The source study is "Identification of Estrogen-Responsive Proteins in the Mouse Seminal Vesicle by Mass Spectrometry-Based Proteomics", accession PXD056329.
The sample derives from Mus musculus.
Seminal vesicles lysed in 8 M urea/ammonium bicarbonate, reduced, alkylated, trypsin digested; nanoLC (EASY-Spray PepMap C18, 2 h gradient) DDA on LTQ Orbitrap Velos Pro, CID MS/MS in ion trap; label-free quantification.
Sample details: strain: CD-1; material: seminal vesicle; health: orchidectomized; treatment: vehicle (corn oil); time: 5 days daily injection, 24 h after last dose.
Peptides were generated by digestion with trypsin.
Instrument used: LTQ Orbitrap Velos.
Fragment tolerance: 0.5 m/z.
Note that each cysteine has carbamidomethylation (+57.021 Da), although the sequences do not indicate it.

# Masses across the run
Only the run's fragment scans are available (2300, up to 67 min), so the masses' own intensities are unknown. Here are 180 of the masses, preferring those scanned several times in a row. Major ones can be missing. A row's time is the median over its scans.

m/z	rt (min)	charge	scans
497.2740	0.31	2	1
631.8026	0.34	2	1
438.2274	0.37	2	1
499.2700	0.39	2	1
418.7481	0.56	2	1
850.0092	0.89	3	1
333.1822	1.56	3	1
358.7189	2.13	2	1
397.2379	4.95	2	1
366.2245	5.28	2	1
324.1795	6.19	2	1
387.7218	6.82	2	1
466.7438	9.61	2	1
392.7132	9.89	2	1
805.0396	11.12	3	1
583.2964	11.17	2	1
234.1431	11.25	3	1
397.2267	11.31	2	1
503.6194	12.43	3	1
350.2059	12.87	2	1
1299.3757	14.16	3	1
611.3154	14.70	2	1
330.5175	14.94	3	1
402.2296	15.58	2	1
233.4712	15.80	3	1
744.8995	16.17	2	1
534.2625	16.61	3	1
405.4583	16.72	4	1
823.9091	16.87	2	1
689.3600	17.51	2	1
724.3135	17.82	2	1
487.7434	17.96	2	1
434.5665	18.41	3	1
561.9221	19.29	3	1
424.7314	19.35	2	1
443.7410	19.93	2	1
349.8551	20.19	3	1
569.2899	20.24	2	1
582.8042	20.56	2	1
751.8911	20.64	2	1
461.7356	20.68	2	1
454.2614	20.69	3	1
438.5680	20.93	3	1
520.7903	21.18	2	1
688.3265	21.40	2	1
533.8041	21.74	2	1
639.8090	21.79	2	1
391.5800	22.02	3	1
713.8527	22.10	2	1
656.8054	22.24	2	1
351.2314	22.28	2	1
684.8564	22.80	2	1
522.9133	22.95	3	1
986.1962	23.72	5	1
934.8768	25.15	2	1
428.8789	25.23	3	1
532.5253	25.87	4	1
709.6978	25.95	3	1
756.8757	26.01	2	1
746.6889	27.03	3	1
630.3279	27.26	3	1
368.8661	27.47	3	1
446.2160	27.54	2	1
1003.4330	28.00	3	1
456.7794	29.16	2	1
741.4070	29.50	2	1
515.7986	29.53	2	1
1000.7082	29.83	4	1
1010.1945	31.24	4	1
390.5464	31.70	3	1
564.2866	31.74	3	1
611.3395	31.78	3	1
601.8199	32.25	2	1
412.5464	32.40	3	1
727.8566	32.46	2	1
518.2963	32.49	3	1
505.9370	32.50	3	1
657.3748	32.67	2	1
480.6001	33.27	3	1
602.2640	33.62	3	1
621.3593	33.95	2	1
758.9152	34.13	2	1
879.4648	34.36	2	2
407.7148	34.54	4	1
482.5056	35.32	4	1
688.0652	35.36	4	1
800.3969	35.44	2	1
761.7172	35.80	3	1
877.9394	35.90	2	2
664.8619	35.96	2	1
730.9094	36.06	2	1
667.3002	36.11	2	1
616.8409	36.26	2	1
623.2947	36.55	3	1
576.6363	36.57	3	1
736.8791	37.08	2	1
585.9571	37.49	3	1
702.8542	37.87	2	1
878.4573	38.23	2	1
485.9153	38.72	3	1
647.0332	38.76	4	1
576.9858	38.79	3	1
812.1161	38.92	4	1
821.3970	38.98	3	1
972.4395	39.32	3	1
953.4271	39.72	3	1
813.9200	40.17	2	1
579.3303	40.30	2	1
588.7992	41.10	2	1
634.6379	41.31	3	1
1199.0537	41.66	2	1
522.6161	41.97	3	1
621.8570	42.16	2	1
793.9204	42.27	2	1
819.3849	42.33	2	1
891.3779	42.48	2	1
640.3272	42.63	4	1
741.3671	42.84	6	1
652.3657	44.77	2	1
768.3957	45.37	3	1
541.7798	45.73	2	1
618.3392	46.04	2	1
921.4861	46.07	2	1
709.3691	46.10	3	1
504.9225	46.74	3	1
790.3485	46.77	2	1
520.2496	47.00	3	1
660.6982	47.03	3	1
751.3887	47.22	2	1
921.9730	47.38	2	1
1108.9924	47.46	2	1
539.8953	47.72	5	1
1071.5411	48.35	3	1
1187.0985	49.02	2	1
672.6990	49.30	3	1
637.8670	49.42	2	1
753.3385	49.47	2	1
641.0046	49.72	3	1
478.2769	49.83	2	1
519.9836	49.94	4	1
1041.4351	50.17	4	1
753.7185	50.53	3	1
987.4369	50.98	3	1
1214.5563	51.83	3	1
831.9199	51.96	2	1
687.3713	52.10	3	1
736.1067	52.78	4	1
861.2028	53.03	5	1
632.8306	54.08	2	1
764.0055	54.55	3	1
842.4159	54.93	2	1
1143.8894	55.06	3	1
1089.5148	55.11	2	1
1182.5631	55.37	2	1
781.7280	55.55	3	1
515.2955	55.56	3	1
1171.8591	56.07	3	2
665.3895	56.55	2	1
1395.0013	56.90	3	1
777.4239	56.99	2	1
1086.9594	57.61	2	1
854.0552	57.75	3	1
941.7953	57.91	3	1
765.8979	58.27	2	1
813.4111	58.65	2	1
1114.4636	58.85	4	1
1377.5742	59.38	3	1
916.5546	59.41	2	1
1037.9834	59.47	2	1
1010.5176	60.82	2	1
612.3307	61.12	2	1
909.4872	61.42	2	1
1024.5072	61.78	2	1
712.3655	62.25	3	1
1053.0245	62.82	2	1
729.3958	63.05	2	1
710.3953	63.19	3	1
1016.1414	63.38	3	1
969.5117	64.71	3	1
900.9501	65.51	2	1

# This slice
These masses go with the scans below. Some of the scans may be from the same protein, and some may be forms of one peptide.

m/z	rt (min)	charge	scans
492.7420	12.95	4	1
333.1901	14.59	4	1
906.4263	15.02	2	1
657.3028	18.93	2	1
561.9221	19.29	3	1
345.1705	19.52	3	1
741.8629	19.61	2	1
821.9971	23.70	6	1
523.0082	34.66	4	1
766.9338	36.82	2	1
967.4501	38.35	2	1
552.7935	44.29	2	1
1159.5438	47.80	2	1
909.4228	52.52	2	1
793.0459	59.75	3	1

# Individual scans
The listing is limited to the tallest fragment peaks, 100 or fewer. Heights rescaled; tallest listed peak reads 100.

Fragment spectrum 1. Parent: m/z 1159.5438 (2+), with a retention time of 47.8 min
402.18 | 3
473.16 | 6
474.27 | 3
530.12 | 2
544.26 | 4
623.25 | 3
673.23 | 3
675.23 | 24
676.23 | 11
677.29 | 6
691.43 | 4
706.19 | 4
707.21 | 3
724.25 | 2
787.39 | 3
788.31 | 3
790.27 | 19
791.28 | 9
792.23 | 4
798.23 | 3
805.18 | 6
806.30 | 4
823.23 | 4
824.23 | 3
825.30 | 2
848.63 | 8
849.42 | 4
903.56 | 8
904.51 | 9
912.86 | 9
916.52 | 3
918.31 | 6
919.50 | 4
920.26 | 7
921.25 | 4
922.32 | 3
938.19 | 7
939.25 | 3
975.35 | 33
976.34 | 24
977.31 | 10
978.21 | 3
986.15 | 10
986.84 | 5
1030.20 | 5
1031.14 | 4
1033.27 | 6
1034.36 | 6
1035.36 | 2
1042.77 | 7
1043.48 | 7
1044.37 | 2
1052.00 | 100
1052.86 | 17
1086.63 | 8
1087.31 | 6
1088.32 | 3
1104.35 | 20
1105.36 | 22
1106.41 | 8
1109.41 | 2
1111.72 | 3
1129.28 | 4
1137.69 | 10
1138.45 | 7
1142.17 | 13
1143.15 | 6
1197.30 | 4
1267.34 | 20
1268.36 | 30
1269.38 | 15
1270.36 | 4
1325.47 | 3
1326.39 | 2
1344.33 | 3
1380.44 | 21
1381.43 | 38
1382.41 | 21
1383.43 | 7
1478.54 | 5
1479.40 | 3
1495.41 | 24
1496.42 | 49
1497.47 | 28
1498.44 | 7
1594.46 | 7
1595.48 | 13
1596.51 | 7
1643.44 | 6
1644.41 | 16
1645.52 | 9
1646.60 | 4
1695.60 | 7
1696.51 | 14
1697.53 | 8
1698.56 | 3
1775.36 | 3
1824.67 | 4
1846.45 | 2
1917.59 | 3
ID: TDMFQTVDLYEGKDMAAVQR (confident, 99%)
Assignments: y18^2+ at 1052.00, y9 at 975.35, y6 at 675.23, y13 at 1495.41, y9 M+1 at 976.34, y12 at 1380.44, y11 at 1267.34, y10 at 1104.35, y7 at 790.27, y6 M+1 at 676.23, y17^2+ at 986.15, y16^2+ at 912.86, y7 M+1 at 791.28, y15^2+ at 848.63, b8 at 938.19, b8-H2O at 920.26, y15 at 1695.60, y4 at 473.16, b7-H2O at 805.18, y8 at 918.31, b9-NH3 at 1034.36, y10-NH3 at 1087.31, b9-H2O at 1033.27, b14 at 1643.44, y13-NH3 at 1478.54, y8 M+1 at 919.50, y5 at 544.26, b10-NH3 at 1197.30, b6-H2O at 706.19, b7 at 823.23, b11-H2O at 1325.47, b8 M+1 at 939.25, y13-NH3 M+1 at 1479.40, y3 at 402.18, b5 at 623.25, y4 M+1 at 474.27, y10-NH3 M+1 at 1088.32, b6 at 724.25, b9-NH3 M+1 at 1035.36

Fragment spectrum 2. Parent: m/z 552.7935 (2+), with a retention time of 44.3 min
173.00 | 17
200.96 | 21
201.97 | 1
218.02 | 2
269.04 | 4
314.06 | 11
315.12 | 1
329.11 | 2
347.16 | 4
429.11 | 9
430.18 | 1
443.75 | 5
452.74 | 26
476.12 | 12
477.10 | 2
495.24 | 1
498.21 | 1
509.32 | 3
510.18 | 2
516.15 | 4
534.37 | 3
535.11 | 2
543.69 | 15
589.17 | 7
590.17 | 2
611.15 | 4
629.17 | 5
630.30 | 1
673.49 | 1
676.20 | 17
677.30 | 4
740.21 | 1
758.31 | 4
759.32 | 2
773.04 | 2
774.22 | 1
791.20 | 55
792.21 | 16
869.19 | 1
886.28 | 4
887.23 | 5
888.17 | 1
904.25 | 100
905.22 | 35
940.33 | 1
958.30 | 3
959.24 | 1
ID: not identified

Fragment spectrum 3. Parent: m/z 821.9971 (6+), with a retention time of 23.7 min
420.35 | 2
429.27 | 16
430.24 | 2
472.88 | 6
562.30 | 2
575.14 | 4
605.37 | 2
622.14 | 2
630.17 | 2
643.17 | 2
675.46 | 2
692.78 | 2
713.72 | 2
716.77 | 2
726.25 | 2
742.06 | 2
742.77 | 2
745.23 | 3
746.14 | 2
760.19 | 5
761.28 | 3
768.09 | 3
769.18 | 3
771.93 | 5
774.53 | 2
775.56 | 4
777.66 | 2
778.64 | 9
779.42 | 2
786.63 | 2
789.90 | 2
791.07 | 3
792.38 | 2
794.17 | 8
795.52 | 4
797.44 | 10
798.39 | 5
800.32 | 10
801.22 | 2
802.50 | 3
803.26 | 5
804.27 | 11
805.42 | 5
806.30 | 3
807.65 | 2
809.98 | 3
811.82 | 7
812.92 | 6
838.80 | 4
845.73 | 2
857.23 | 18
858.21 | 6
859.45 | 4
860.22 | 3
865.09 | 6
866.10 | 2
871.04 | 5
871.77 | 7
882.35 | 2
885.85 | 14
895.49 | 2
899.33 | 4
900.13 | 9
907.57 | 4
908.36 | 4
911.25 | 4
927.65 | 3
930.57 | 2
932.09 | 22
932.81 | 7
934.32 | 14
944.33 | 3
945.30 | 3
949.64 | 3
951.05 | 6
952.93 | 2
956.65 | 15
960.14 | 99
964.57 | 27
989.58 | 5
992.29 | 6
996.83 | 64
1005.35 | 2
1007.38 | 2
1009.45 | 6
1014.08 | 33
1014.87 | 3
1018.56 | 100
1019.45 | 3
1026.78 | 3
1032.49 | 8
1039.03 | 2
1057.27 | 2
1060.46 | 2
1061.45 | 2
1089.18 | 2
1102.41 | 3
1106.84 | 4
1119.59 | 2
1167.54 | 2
ID: no reliable match

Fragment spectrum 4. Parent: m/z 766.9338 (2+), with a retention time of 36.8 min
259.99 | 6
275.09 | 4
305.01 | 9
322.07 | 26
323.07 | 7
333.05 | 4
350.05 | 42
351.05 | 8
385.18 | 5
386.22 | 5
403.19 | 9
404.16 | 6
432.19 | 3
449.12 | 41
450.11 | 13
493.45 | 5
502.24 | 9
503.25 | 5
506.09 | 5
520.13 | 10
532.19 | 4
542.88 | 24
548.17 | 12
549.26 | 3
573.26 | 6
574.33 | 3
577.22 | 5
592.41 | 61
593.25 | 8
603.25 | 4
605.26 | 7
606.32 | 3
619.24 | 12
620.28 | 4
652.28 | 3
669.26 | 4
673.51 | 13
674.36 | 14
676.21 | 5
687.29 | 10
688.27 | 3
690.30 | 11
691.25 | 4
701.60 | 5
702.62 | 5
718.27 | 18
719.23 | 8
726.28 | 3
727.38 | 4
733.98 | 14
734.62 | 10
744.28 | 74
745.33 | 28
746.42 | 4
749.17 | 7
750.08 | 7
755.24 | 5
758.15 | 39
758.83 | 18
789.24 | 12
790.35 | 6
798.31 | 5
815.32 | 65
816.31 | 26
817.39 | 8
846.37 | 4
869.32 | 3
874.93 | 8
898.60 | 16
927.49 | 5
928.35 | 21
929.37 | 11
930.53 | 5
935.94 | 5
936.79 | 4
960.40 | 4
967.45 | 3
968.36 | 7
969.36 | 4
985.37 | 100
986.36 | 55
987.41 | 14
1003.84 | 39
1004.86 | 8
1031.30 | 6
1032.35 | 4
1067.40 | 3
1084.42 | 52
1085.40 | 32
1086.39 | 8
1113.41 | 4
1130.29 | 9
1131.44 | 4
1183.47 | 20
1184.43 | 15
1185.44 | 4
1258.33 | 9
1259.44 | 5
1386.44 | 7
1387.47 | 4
ID: WYVVGLAGNAVQKK (confident, 99%)
Assignments: y10 at 985.37, y7 at 744.28, y8 at 815.32, y12^2+ at 592.41, y10 M+1 at 986.36, y11 at 1084.42, b2 at 350.05, b3 at 449.12, precursor-H2O^2+ at 758.15, y11 M+1 at 1085.40, y7 M+1 at 745.33, y8 M+1 at 816.31, a2 at 322.07, y11^2+ at 542.88, y9 at 928.35, y12 at 1183.47, precursor-NH3^2+ at 758.83, b6 at 718.27, y12 M+1 at 1184.43, b3 M+1 at 450.11, b7 at 789.24, b4 at 548.17, a6 at 690.30, y9 M+1 at 929.37, a4 at 520.13, y6 at 687.29, y4 at 502.24, y3 at 403.19, b2 M+1 at 351.05, b6 M+1 at 719.23, y10-NH3 at 968.36, b5 at 605.26, b7 M+1 at 790.35, y5 at 573.26, b10 at 1031.30, y3-H2O at 385.18, a5 at 577.22, y8-NH3 at 798.31, b8 at 846.37, b9 at 960.40, y6-H2O at 669.26, y10-NH3 M+1 at 969.36, y2 at 275.09, b10 M+1 at 1032.35, b11-NH3 at 1113.41, y6 M+1 at 688.27, y10-H2O at 967.45, b4 M+1 at 549.26, y7-H2O at 726.28, b5 M+1 at 606.32, y11-NH3 at 1067.40

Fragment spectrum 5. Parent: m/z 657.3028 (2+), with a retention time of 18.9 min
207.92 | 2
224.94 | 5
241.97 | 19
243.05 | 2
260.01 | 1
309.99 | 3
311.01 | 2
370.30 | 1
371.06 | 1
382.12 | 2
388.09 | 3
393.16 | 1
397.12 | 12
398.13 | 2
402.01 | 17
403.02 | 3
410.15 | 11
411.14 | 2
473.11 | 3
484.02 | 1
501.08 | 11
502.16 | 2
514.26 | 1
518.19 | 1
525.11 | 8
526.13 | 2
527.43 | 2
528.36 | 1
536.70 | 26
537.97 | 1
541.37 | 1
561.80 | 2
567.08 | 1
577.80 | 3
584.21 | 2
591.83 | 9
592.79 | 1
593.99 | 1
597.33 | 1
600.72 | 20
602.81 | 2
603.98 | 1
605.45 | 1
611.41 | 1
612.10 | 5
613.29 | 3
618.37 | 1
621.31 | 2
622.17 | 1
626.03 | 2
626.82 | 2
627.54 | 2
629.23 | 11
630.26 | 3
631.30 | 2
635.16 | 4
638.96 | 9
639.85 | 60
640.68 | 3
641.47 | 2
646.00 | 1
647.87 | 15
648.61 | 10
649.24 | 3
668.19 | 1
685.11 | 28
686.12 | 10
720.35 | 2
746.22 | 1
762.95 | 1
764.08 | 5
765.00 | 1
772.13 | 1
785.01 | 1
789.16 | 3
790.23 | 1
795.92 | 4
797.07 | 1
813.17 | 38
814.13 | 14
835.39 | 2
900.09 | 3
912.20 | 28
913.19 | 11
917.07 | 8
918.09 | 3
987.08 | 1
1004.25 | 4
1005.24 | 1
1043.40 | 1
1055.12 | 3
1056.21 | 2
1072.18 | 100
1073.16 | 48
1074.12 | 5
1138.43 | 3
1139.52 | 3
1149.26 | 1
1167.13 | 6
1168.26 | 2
ID: LQCVQCQSYK (confident, 99%)
Assignments: y8 at 1072.18, y8 M+1 at 1073.16, y6 at 813.17, y7 at 912.20, y5 at 685.11, y8^2+ at 536.70, y9^2+ at 600.72, b2 at 241.97, b3 at 402.01, y6 M+1 at 814.13, y3 at 397.12, y7 M+1 at 913.19, b4 at 501.08, b5 at 629.23, y5 M+1 at 686.12, y9-H2O^2+ at 591.83, y4 at 525.11, b2-NH3 at 224.94, b5-NH3 at 612.10, b8 at 1004.25, b5 M+1 at 630.26, b3 M+1 at 403.02, y2 at 309.99, b6 at 789.16, a4 at 473.11, b5-NH3 M+1 at 613.29, y3 M+1 at 398.13, b4 M+1 at 502.16, y4 M+1 at 526.13, b6 M+1 at 790.23, b8 M+1 at 1005.24

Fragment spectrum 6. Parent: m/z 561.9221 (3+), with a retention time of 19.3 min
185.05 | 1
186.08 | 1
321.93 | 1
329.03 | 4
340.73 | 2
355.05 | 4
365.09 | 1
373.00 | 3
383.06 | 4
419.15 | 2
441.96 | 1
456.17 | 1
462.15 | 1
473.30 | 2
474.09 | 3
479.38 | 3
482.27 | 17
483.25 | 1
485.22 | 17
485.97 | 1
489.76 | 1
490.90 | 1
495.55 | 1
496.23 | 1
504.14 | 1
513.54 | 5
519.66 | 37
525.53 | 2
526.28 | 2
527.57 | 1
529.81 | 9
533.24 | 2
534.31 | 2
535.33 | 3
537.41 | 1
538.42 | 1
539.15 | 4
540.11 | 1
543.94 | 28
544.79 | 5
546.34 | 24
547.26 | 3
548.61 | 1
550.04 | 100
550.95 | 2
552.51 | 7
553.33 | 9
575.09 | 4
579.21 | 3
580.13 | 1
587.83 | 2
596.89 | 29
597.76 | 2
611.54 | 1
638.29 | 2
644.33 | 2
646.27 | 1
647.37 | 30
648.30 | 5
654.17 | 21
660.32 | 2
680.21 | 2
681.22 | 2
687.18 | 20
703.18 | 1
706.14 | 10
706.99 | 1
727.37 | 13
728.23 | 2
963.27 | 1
ID: ETCTTKPGETCMIR (confident, 99%)
Assignments: y11^2+ at 647.37, y10^2+ at 596.89, y9^2+ at 546.34, y12^3+ at 485.22, y8^2+ at 482.27, y12^2+ at 727.37, b10^2+ at 553.33, b5-H2O at 575.09, y4 at 579.21, b3-H2O at 373.00, y5 at 680.21, y5^2+ at 340.73, y4 M+1 at 580.13

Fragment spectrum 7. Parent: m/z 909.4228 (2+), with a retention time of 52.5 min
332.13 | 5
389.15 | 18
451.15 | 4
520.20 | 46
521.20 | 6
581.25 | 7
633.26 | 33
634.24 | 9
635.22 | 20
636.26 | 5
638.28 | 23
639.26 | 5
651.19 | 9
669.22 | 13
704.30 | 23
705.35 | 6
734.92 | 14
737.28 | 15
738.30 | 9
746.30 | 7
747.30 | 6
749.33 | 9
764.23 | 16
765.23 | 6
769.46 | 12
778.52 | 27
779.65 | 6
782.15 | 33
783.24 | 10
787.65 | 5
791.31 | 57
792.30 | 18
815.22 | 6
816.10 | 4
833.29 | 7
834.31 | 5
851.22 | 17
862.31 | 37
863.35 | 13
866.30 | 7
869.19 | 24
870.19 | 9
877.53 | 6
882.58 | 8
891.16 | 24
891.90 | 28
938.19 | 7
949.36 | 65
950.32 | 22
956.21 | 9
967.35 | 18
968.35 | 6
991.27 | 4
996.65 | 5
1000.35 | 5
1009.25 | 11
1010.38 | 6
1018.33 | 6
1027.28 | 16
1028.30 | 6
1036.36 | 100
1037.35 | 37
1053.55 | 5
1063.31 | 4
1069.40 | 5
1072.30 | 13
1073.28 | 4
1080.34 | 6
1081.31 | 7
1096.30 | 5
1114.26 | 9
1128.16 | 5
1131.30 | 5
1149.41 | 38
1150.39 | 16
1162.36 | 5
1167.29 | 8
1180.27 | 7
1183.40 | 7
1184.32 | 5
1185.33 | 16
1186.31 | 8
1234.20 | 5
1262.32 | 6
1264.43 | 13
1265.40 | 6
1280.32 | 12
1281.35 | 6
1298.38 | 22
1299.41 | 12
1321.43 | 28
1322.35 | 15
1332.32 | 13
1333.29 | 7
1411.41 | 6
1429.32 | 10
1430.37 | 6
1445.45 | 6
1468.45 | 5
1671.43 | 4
ID: M[Oxidation]EEDKSRGSLM[Oxidation]DFIK (possible, 45%)
Assignments: b9 at 1036.36, b8 at 949.36, b10 at 1149.41, b9 M+1 at 1037.35, y6 at 782.15, y7 at 869.19, b8 M+1 at 950.32, y3-H2O at 389.15, y7-H2O at 851.22, b10 M+1 at 1150.39, y6-H2O at 764.23, y5 at 669.22, y6 M+1 at 783.24, y5-H2O at 651.19, y7 M+1 at 870.19, b12 at 1411.41, b9-H2O at 1018.33, b10-H2O at 1131.30, b14 at 1671.43

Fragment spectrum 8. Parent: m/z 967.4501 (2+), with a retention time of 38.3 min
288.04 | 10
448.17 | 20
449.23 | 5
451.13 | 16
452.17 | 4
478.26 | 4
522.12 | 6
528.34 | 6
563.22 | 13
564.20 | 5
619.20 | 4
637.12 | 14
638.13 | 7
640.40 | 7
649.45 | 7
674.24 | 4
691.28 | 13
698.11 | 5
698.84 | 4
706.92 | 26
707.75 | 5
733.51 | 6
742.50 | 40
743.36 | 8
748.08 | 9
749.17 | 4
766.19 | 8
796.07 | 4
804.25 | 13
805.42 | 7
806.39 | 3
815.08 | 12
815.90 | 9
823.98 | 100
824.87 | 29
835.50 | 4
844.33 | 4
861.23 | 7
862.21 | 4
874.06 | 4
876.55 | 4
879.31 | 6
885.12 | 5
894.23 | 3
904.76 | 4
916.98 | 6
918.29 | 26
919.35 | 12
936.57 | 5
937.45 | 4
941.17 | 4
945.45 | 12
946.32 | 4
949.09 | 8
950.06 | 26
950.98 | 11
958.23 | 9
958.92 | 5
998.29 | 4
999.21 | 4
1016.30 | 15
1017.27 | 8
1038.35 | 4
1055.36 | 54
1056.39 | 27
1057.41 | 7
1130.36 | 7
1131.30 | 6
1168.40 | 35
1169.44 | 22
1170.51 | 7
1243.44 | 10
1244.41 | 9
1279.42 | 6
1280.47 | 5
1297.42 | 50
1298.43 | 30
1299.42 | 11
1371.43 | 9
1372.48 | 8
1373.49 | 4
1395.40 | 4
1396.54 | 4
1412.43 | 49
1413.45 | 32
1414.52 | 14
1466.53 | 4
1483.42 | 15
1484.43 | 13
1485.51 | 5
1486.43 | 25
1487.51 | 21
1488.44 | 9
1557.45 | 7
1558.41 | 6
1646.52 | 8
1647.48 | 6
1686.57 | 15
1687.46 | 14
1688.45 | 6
ID: TWYAN[Deamidated]EIHNLQDAETK (confident, 99%)
Assignments: y14^2+ at 823.98, y9 at 1055.36, y11 at 1297.42, y12 at 1412.43, y13^2+ at 742.50, y10 at 1168.40, y12 M+1 at 1413.45, y11 M+1 at 1298.43, y9 M+1 at 1056.39, y12^2+ at 706.92, y8 at 918.29, b12 at 1486.43, y10 M+1 at 1169.44, b12 M+1 at 1487.51, y4 at 448.17, b3 at 451.13, y13 at 1483.42, b8 at 1016.30, b14 at 1686.57, b5 at 637.12, b14 M+1 at 1687.46, y13 M+1 at 1484.43, y6 at 691.28, y5 at 563.22, y7 at 804.25, y8 M+1 at 919.35, b2 at 288.04, b10 at 1243.44, b11 at 1371.43, b10 M+1 at 1244.41, b6-H2O at 748.08, precursor-H2O^2+ at 958.23, y14 at 1646.52, b8 M+1 at 1017.27, b11 M+1 at 1372.48, b6 at 766.19, y7 M+1 at 805.42, b7-H2O at 861.23, b9 at 1130.36, b5 M+1 at 638.13, b13 at 1557.45, y9^2+ at 528.34, b4 at 522.12, y14 M+1 at 1647.48, y15^2+ at 916.98, b13 M+1 at 1558.41, b9 M+1 at 1131.30, b7 at 879.31, y11-H2O at 1279.42, y4 M+1 at 449.23, y5 M+1 at 564.20, y6-NH3 at 674.24, y9-NH3 at 1038.35, b3 M+1 at 452.17, y12-NH3 at 1395.40, b8-H2O at 998.29, y13-NH3 at 1466.53, b5-H2O at 619.20, y12-NH3 M+1 at 1396.54

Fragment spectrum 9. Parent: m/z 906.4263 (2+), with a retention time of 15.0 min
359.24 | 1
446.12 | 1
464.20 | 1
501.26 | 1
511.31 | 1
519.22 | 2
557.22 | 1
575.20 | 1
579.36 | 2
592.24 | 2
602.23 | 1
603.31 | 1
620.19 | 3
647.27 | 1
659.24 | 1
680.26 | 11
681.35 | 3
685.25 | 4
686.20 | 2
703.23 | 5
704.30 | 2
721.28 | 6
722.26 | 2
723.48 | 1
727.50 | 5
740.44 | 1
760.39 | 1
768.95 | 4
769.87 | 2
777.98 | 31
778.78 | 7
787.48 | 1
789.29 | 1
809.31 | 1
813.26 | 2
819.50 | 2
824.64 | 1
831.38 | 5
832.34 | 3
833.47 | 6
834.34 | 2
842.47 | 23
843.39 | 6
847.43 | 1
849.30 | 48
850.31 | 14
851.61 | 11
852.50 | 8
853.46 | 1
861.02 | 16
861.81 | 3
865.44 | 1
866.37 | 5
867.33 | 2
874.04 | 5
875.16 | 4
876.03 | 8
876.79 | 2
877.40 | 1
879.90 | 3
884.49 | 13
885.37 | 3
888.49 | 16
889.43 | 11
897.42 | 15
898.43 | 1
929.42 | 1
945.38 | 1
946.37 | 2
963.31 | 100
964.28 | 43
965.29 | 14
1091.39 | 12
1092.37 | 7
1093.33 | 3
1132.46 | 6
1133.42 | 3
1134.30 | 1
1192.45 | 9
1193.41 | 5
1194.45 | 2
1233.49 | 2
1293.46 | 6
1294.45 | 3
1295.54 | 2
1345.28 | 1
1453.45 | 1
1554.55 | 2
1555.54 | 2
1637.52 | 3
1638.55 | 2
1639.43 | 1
ID: KETCTTKPGETCMIR (confident, 99%)
Assignments: y8 at 963.31, b7 at 849.30, y8 M+1 at 964.28, y13^2+ at 777.98, y14^2+ at 842.47, precursor-H2O^2+ at 897.42, b7 M+1 at 850.31, y9 at 1091.39, y5 at 680.26, y10 at 1192.45, y9 M+1 at 1092.37, b6 at 721.28, b10 at 1132.46, y11 at 1293.46, y7 at 866.37, y10 M+1 at 1193.41, b6-H2O at 703.23, b7-H2O at 831.38, y11 M+1 at 1294.45, b10 M+1 at 1133.42, y5 M+1 at 681.35, b5 at 620.19, b14 at 1637.52, b6 M+1 at 722.26, a5 at 592.24, b14 M+1 at 1638.55, y7 M+1 at 867.33, b11 at 1233.49

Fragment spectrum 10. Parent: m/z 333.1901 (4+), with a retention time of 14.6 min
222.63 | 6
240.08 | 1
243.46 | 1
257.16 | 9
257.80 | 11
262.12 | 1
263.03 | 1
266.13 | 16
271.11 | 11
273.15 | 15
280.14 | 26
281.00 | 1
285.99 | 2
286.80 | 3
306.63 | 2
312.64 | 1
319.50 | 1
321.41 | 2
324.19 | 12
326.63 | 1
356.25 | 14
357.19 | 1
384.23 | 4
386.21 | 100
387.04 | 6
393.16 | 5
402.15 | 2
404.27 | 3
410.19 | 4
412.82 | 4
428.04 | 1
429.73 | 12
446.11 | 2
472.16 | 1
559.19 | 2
ID: TKELSPELKER (confident, 99%)
Assignments: y6^2+ or b10^3+ at 386.21, b5^2+ at 280.14, y4^2+ at 273.15, y7^2+ at 429.73, b5-H2O^2+ at 271.11, b7^2+ at 393.16, b7-H2O^2+ at 384.23

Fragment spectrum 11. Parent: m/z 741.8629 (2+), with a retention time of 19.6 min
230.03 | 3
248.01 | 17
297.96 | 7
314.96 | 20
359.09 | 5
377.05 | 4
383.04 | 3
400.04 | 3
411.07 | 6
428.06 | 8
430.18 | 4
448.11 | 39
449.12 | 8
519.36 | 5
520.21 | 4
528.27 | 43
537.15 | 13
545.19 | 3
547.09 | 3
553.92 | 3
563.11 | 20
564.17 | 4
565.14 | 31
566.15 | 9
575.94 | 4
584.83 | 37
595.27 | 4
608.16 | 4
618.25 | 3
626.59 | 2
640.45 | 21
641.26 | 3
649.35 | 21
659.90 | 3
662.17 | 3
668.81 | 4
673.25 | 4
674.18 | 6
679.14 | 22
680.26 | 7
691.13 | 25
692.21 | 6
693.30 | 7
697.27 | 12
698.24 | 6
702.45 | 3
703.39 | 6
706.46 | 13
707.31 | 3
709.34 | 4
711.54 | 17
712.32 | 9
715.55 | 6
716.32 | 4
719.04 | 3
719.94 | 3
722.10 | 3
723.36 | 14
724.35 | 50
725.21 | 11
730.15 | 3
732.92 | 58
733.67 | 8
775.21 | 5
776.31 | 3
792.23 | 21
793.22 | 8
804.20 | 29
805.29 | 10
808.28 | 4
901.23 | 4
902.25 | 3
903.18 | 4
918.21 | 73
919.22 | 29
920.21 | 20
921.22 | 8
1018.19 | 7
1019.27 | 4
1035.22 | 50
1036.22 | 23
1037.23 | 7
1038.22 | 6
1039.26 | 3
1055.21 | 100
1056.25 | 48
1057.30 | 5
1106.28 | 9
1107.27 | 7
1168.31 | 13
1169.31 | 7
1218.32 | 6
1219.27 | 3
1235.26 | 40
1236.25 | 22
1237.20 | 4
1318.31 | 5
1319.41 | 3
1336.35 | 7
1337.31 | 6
Compared with scan 8, the neutral mass is about 451.17 Da lighter. Recurring here: that scan's y5, y6, y7, y8, y9, y9^2+, y10 and y12^2+. Moved by the same mass: that scan's b6 to 314.96 (b3 here), b7 to 428.06 (b4 here), b8 to 565.14 (b5 here), b9 to 679.14 (b6 here), b10 to 792.23 (b7 here).
ID: ANEIHNLQDAETK (confident, 99%)
Assignments: y9 at 1055.21, y8 at 918.21, precursor-H2O^2+ at 732.92, b9 at 1035.22, y9 M+1 at 1056.25, y9^2+ at 528.27, b11 at 1235.26, y4 at 448.11, y10^2+ at 584.83, b5 at 565.14, y8 M+1 at 919.22, y7 at 804.20, y6 at 691.13, b9 M+1 at 1036.22, b6 at 679.14, b11 M+1 at 1236.25, y11^2+ at 649.35, b7 at 792.23, b3 at 314.96, y5 at 563.11, y2 at 248.01, y10 at 1168.31, y12^2+ at 706.46, a5 at 537.15, y12-H2O^2+ at 697.27, y7 M+1 at 805.29, b10 at 1106.28, b5 M+1 at 566.15, y4 M+1 at 449.12, b7 M+1 at 793.22, b4 at 428.06, b3-NH3 at 297.96, b9-NH3 at 1018.19, b6 M+1 at 680.26, b10 M+1 at 1107.27, b12 at 1336.35, y10 M+1 at 1169.31, y6 M+1 at 692.21, b4-NH3 at 411.07, y6-NH3 at 674.18, b11-NH3 at 1218.32, b12 M+1 at 1337.31, b7-NH3 at 775.21, y3-H2O at 359.09, b8-NH3 at 903.18, y3 at 377.05, y8-NH3 at 901.23, b9-NH3 M+1 at 1019.27, y5 M+1 at 564.17, b6-NH3 at 662.17, a4 at 400.04, b11-NH3 M+1 at 1219.27, b5-H2O at 547.09, y2-H2O at 230.03, b7-NH3 M+1 at 776.31

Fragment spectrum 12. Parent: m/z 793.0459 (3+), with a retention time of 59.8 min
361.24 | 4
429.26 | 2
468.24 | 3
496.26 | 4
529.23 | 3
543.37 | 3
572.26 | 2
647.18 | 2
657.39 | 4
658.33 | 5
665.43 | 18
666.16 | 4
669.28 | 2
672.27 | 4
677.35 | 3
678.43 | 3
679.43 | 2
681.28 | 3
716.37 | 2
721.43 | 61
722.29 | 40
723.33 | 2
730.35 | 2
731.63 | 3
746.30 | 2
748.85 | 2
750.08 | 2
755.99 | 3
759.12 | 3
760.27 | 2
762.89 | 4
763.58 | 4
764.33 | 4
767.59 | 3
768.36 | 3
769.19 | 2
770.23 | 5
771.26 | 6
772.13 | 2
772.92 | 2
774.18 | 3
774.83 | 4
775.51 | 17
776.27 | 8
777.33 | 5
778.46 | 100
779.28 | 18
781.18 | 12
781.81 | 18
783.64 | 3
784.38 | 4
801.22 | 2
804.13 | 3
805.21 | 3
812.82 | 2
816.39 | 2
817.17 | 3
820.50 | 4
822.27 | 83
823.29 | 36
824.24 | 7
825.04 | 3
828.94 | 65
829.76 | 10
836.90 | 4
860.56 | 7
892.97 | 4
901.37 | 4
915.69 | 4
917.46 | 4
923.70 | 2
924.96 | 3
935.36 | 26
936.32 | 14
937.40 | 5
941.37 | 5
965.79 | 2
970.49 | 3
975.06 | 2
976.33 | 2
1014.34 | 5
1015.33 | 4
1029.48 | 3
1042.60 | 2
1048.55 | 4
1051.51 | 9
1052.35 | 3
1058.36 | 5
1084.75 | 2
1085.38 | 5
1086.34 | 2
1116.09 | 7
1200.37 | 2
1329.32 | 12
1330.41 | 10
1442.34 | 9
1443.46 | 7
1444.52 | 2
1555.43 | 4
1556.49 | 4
ID: WDQVEQDLADELITPQGYEK (confident, 99%)
Assignments: b13^2+ at 778.46, y7 at 822.27, b14^2+ at 828.94, y6 at 721.43, y7 M+1 at 823.29, y8 at 935.36, b11^2+ at 665.43, y8 M+1 at 936.32, b11 at 1329.32, b11 M+1 at 1330.41, b18^2+ at 1051.51, b12 at 1442.34, b12 M+1 at 1443.46, b8 at 1014.34, b9 at 1085.38, y4 at 496.26, y9 at 1048.55, b7 at 901.37, b4 at 529.23, y16^2+ at 924.96, b9 M+1 at 1086.34, b10 at 1200.37

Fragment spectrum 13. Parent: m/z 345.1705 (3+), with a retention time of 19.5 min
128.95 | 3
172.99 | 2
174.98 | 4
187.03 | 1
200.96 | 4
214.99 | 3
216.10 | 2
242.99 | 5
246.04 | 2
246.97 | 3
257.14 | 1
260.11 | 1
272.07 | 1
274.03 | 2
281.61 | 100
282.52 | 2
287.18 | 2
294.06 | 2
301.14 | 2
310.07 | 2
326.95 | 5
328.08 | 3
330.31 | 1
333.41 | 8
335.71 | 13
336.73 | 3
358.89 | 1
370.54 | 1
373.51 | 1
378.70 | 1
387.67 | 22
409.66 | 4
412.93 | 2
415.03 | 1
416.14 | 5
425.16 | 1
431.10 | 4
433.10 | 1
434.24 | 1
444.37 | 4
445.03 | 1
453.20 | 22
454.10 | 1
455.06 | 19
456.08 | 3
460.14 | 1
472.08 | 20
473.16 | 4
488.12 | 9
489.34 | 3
ID: KMPDMHFK (confident, 99%)
Assignments: y4^2+ at 281.61, y6^2+ at 387.67, y7^2+ at 453.20, b4 at 472.08, b4 M+1 at 473.16, y3 at 431.10

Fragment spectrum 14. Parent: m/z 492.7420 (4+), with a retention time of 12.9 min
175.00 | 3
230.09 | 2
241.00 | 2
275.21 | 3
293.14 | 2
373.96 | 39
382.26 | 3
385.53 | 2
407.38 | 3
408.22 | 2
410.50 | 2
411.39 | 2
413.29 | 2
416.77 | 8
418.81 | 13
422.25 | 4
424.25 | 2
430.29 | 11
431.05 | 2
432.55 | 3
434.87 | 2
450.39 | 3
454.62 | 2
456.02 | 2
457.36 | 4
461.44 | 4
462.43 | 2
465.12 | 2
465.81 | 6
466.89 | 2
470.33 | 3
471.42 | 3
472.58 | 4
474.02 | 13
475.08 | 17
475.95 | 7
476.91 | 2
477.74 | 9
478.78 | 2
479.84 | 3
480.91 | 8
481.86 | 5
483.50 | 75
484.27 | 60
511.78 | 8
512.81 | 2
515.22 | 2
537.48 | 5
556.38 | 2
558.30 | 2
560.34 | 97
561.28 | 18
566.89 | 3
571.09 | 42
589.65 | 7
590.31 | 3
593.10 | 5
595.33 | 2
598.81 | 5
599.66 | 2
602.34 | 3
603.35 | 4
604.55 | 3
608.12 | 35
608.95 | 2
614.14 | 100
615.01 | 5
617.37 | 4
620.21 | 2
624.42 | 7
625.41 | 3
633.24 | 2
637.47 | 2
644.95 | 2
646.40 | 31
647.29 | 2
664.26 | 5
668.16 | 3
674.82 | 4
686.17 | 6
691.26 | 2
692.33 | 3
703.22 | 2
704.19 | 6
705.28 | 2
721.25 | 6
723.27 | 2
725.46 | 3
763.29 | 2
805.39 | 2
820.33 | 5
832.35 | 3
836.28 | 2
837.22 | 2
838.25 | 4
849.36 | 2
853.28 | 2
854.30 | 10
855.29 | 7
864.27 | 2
ID: KETCTTKPGETCMIRR (confident, 99%)
Assignments: y15^3+ at 614.14, y9^2+ at 560.34, y7^2+ at 483.50, y14^3+ at 571.09, y9^3+ at 373.96, y6^2+ at 418.81, b8^2+ at 474.02, b6 at 721.25

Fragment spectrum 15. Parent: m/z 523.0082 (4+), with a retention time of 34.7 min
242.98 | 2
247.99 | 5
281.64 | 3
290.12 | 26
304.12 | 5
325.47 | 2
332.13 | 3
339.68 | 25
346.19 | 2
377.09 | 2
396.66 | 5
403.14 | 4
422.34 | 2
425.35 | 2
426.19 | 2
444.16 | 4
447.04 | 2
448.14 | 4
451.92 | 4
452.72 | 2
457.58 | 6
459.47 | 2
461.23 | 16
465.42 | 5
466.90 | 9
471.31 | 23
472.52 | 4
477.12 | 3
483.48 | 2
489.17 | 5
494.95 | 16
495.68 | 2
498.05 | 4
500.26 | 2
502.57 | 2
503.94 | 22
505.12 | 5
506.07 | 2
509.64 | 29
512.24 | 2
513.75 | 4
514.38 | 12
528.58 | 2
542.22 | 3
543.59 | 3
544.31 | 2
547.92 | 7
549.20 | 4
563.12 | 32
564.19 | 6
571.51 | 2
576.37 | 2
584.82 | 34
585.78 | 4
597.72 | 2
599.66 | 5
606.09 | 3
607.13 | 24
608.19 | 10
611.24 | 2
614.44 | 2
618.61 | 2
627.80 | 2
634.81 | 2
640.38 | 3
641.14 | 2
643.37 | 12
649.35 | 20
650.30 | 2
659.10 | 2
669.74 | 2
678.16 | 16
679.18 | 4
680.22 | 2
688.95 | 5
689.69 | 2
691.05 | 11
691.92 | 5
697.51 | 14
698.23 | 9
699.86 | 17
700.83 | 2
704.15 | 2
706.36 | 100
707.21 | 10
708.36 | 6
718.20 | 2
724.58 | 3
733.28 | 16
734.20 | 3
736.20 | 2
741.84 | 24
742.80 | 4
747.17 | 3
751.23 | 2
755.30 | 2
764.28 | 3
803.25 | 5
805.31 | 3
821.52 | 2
Against scan 11, this peptide measures about 606.29 Da heavier. Recurring here: scan 11's y2, y4, y5, y6, y10^2+, y11^2+ and y12^2+.
ID: RTWYANEIHNLQDAETK (confident, 99%)
Assignments: y12^2+ at 706.36, y10^2+ at 584.82, y5 at 563.12, b5^2+ at 339.68, y13^2+ at 741.84, b4 at 607.13, y12^3+ at 471.31, y11^2+ at 649.35, b11^2+ at 699.86, y13^3+ at 494.95, b5 at 678.16, b7^2+ at 461.23, b10^2+ at 643.37, y6 at 691.05, b4 M+1 at 608.19, b11^3+ at 466.90, y5 M+1 at 564.19, y6 M+1 at 691.92, y2 at 247.99, y4 at 448.14, b5 M+1 at 679.18, b3 at 444.16

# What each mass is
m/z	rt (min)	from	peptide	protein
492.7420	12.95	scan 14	KETCTTKPGETCMIRR	Pate6
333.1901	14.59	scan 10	TKELSPELKER	Lcn2
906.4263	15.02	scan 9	KETCTTKPGETCMIR	Pate6
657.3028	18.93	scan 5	LQCVQCQSYK	Pate6
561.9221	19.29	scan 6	ETCTTKPGETCMIR	Pate6
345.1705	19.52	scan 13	KMPDMHFK	Ahnak
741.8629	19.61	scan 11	ANEIHNLQDAETK	Pate6
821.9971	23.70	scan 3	unknown	-
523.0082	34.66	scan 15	RTWYANEIHNLQDAETK	Pate6
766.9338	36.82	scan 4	WYVVGLAGNAVQKK	Lcn2
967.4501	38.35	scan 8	TWYAN[Deamidated]EIHNLQDAETK	Pate6
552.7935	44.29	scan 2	unknown	-
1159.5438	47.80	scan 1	TDMFQTVDLYEGKDMAAVQR	Tagln
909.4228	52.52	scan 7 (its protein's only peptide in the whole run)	M[Oxidation]EEDKSRGSLM[Oxidation]DFIK (only a guess)	Slco2a1, if the peptide is right (rests on one peptide)
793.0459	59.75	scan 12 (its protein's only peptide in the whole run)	WDQVEQDLADELITPQGYEK	Gnptg (rests on one peptide)

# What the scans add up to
- Scans 4 and 10: 2 peptides of Neutrophil gelatinase-associated lipocalin (Lcn2, P11672). These scans cover residues 51-64 and 163-173 of its 200 residues.
- Scans 5, 6, 8, 9, 11, 14 and 15: 7 peptides of Prostate and testis expressed 6 (Pate6, Q9CQB8). These scans cover residues 20-29 and 37-68 of its 106 residues.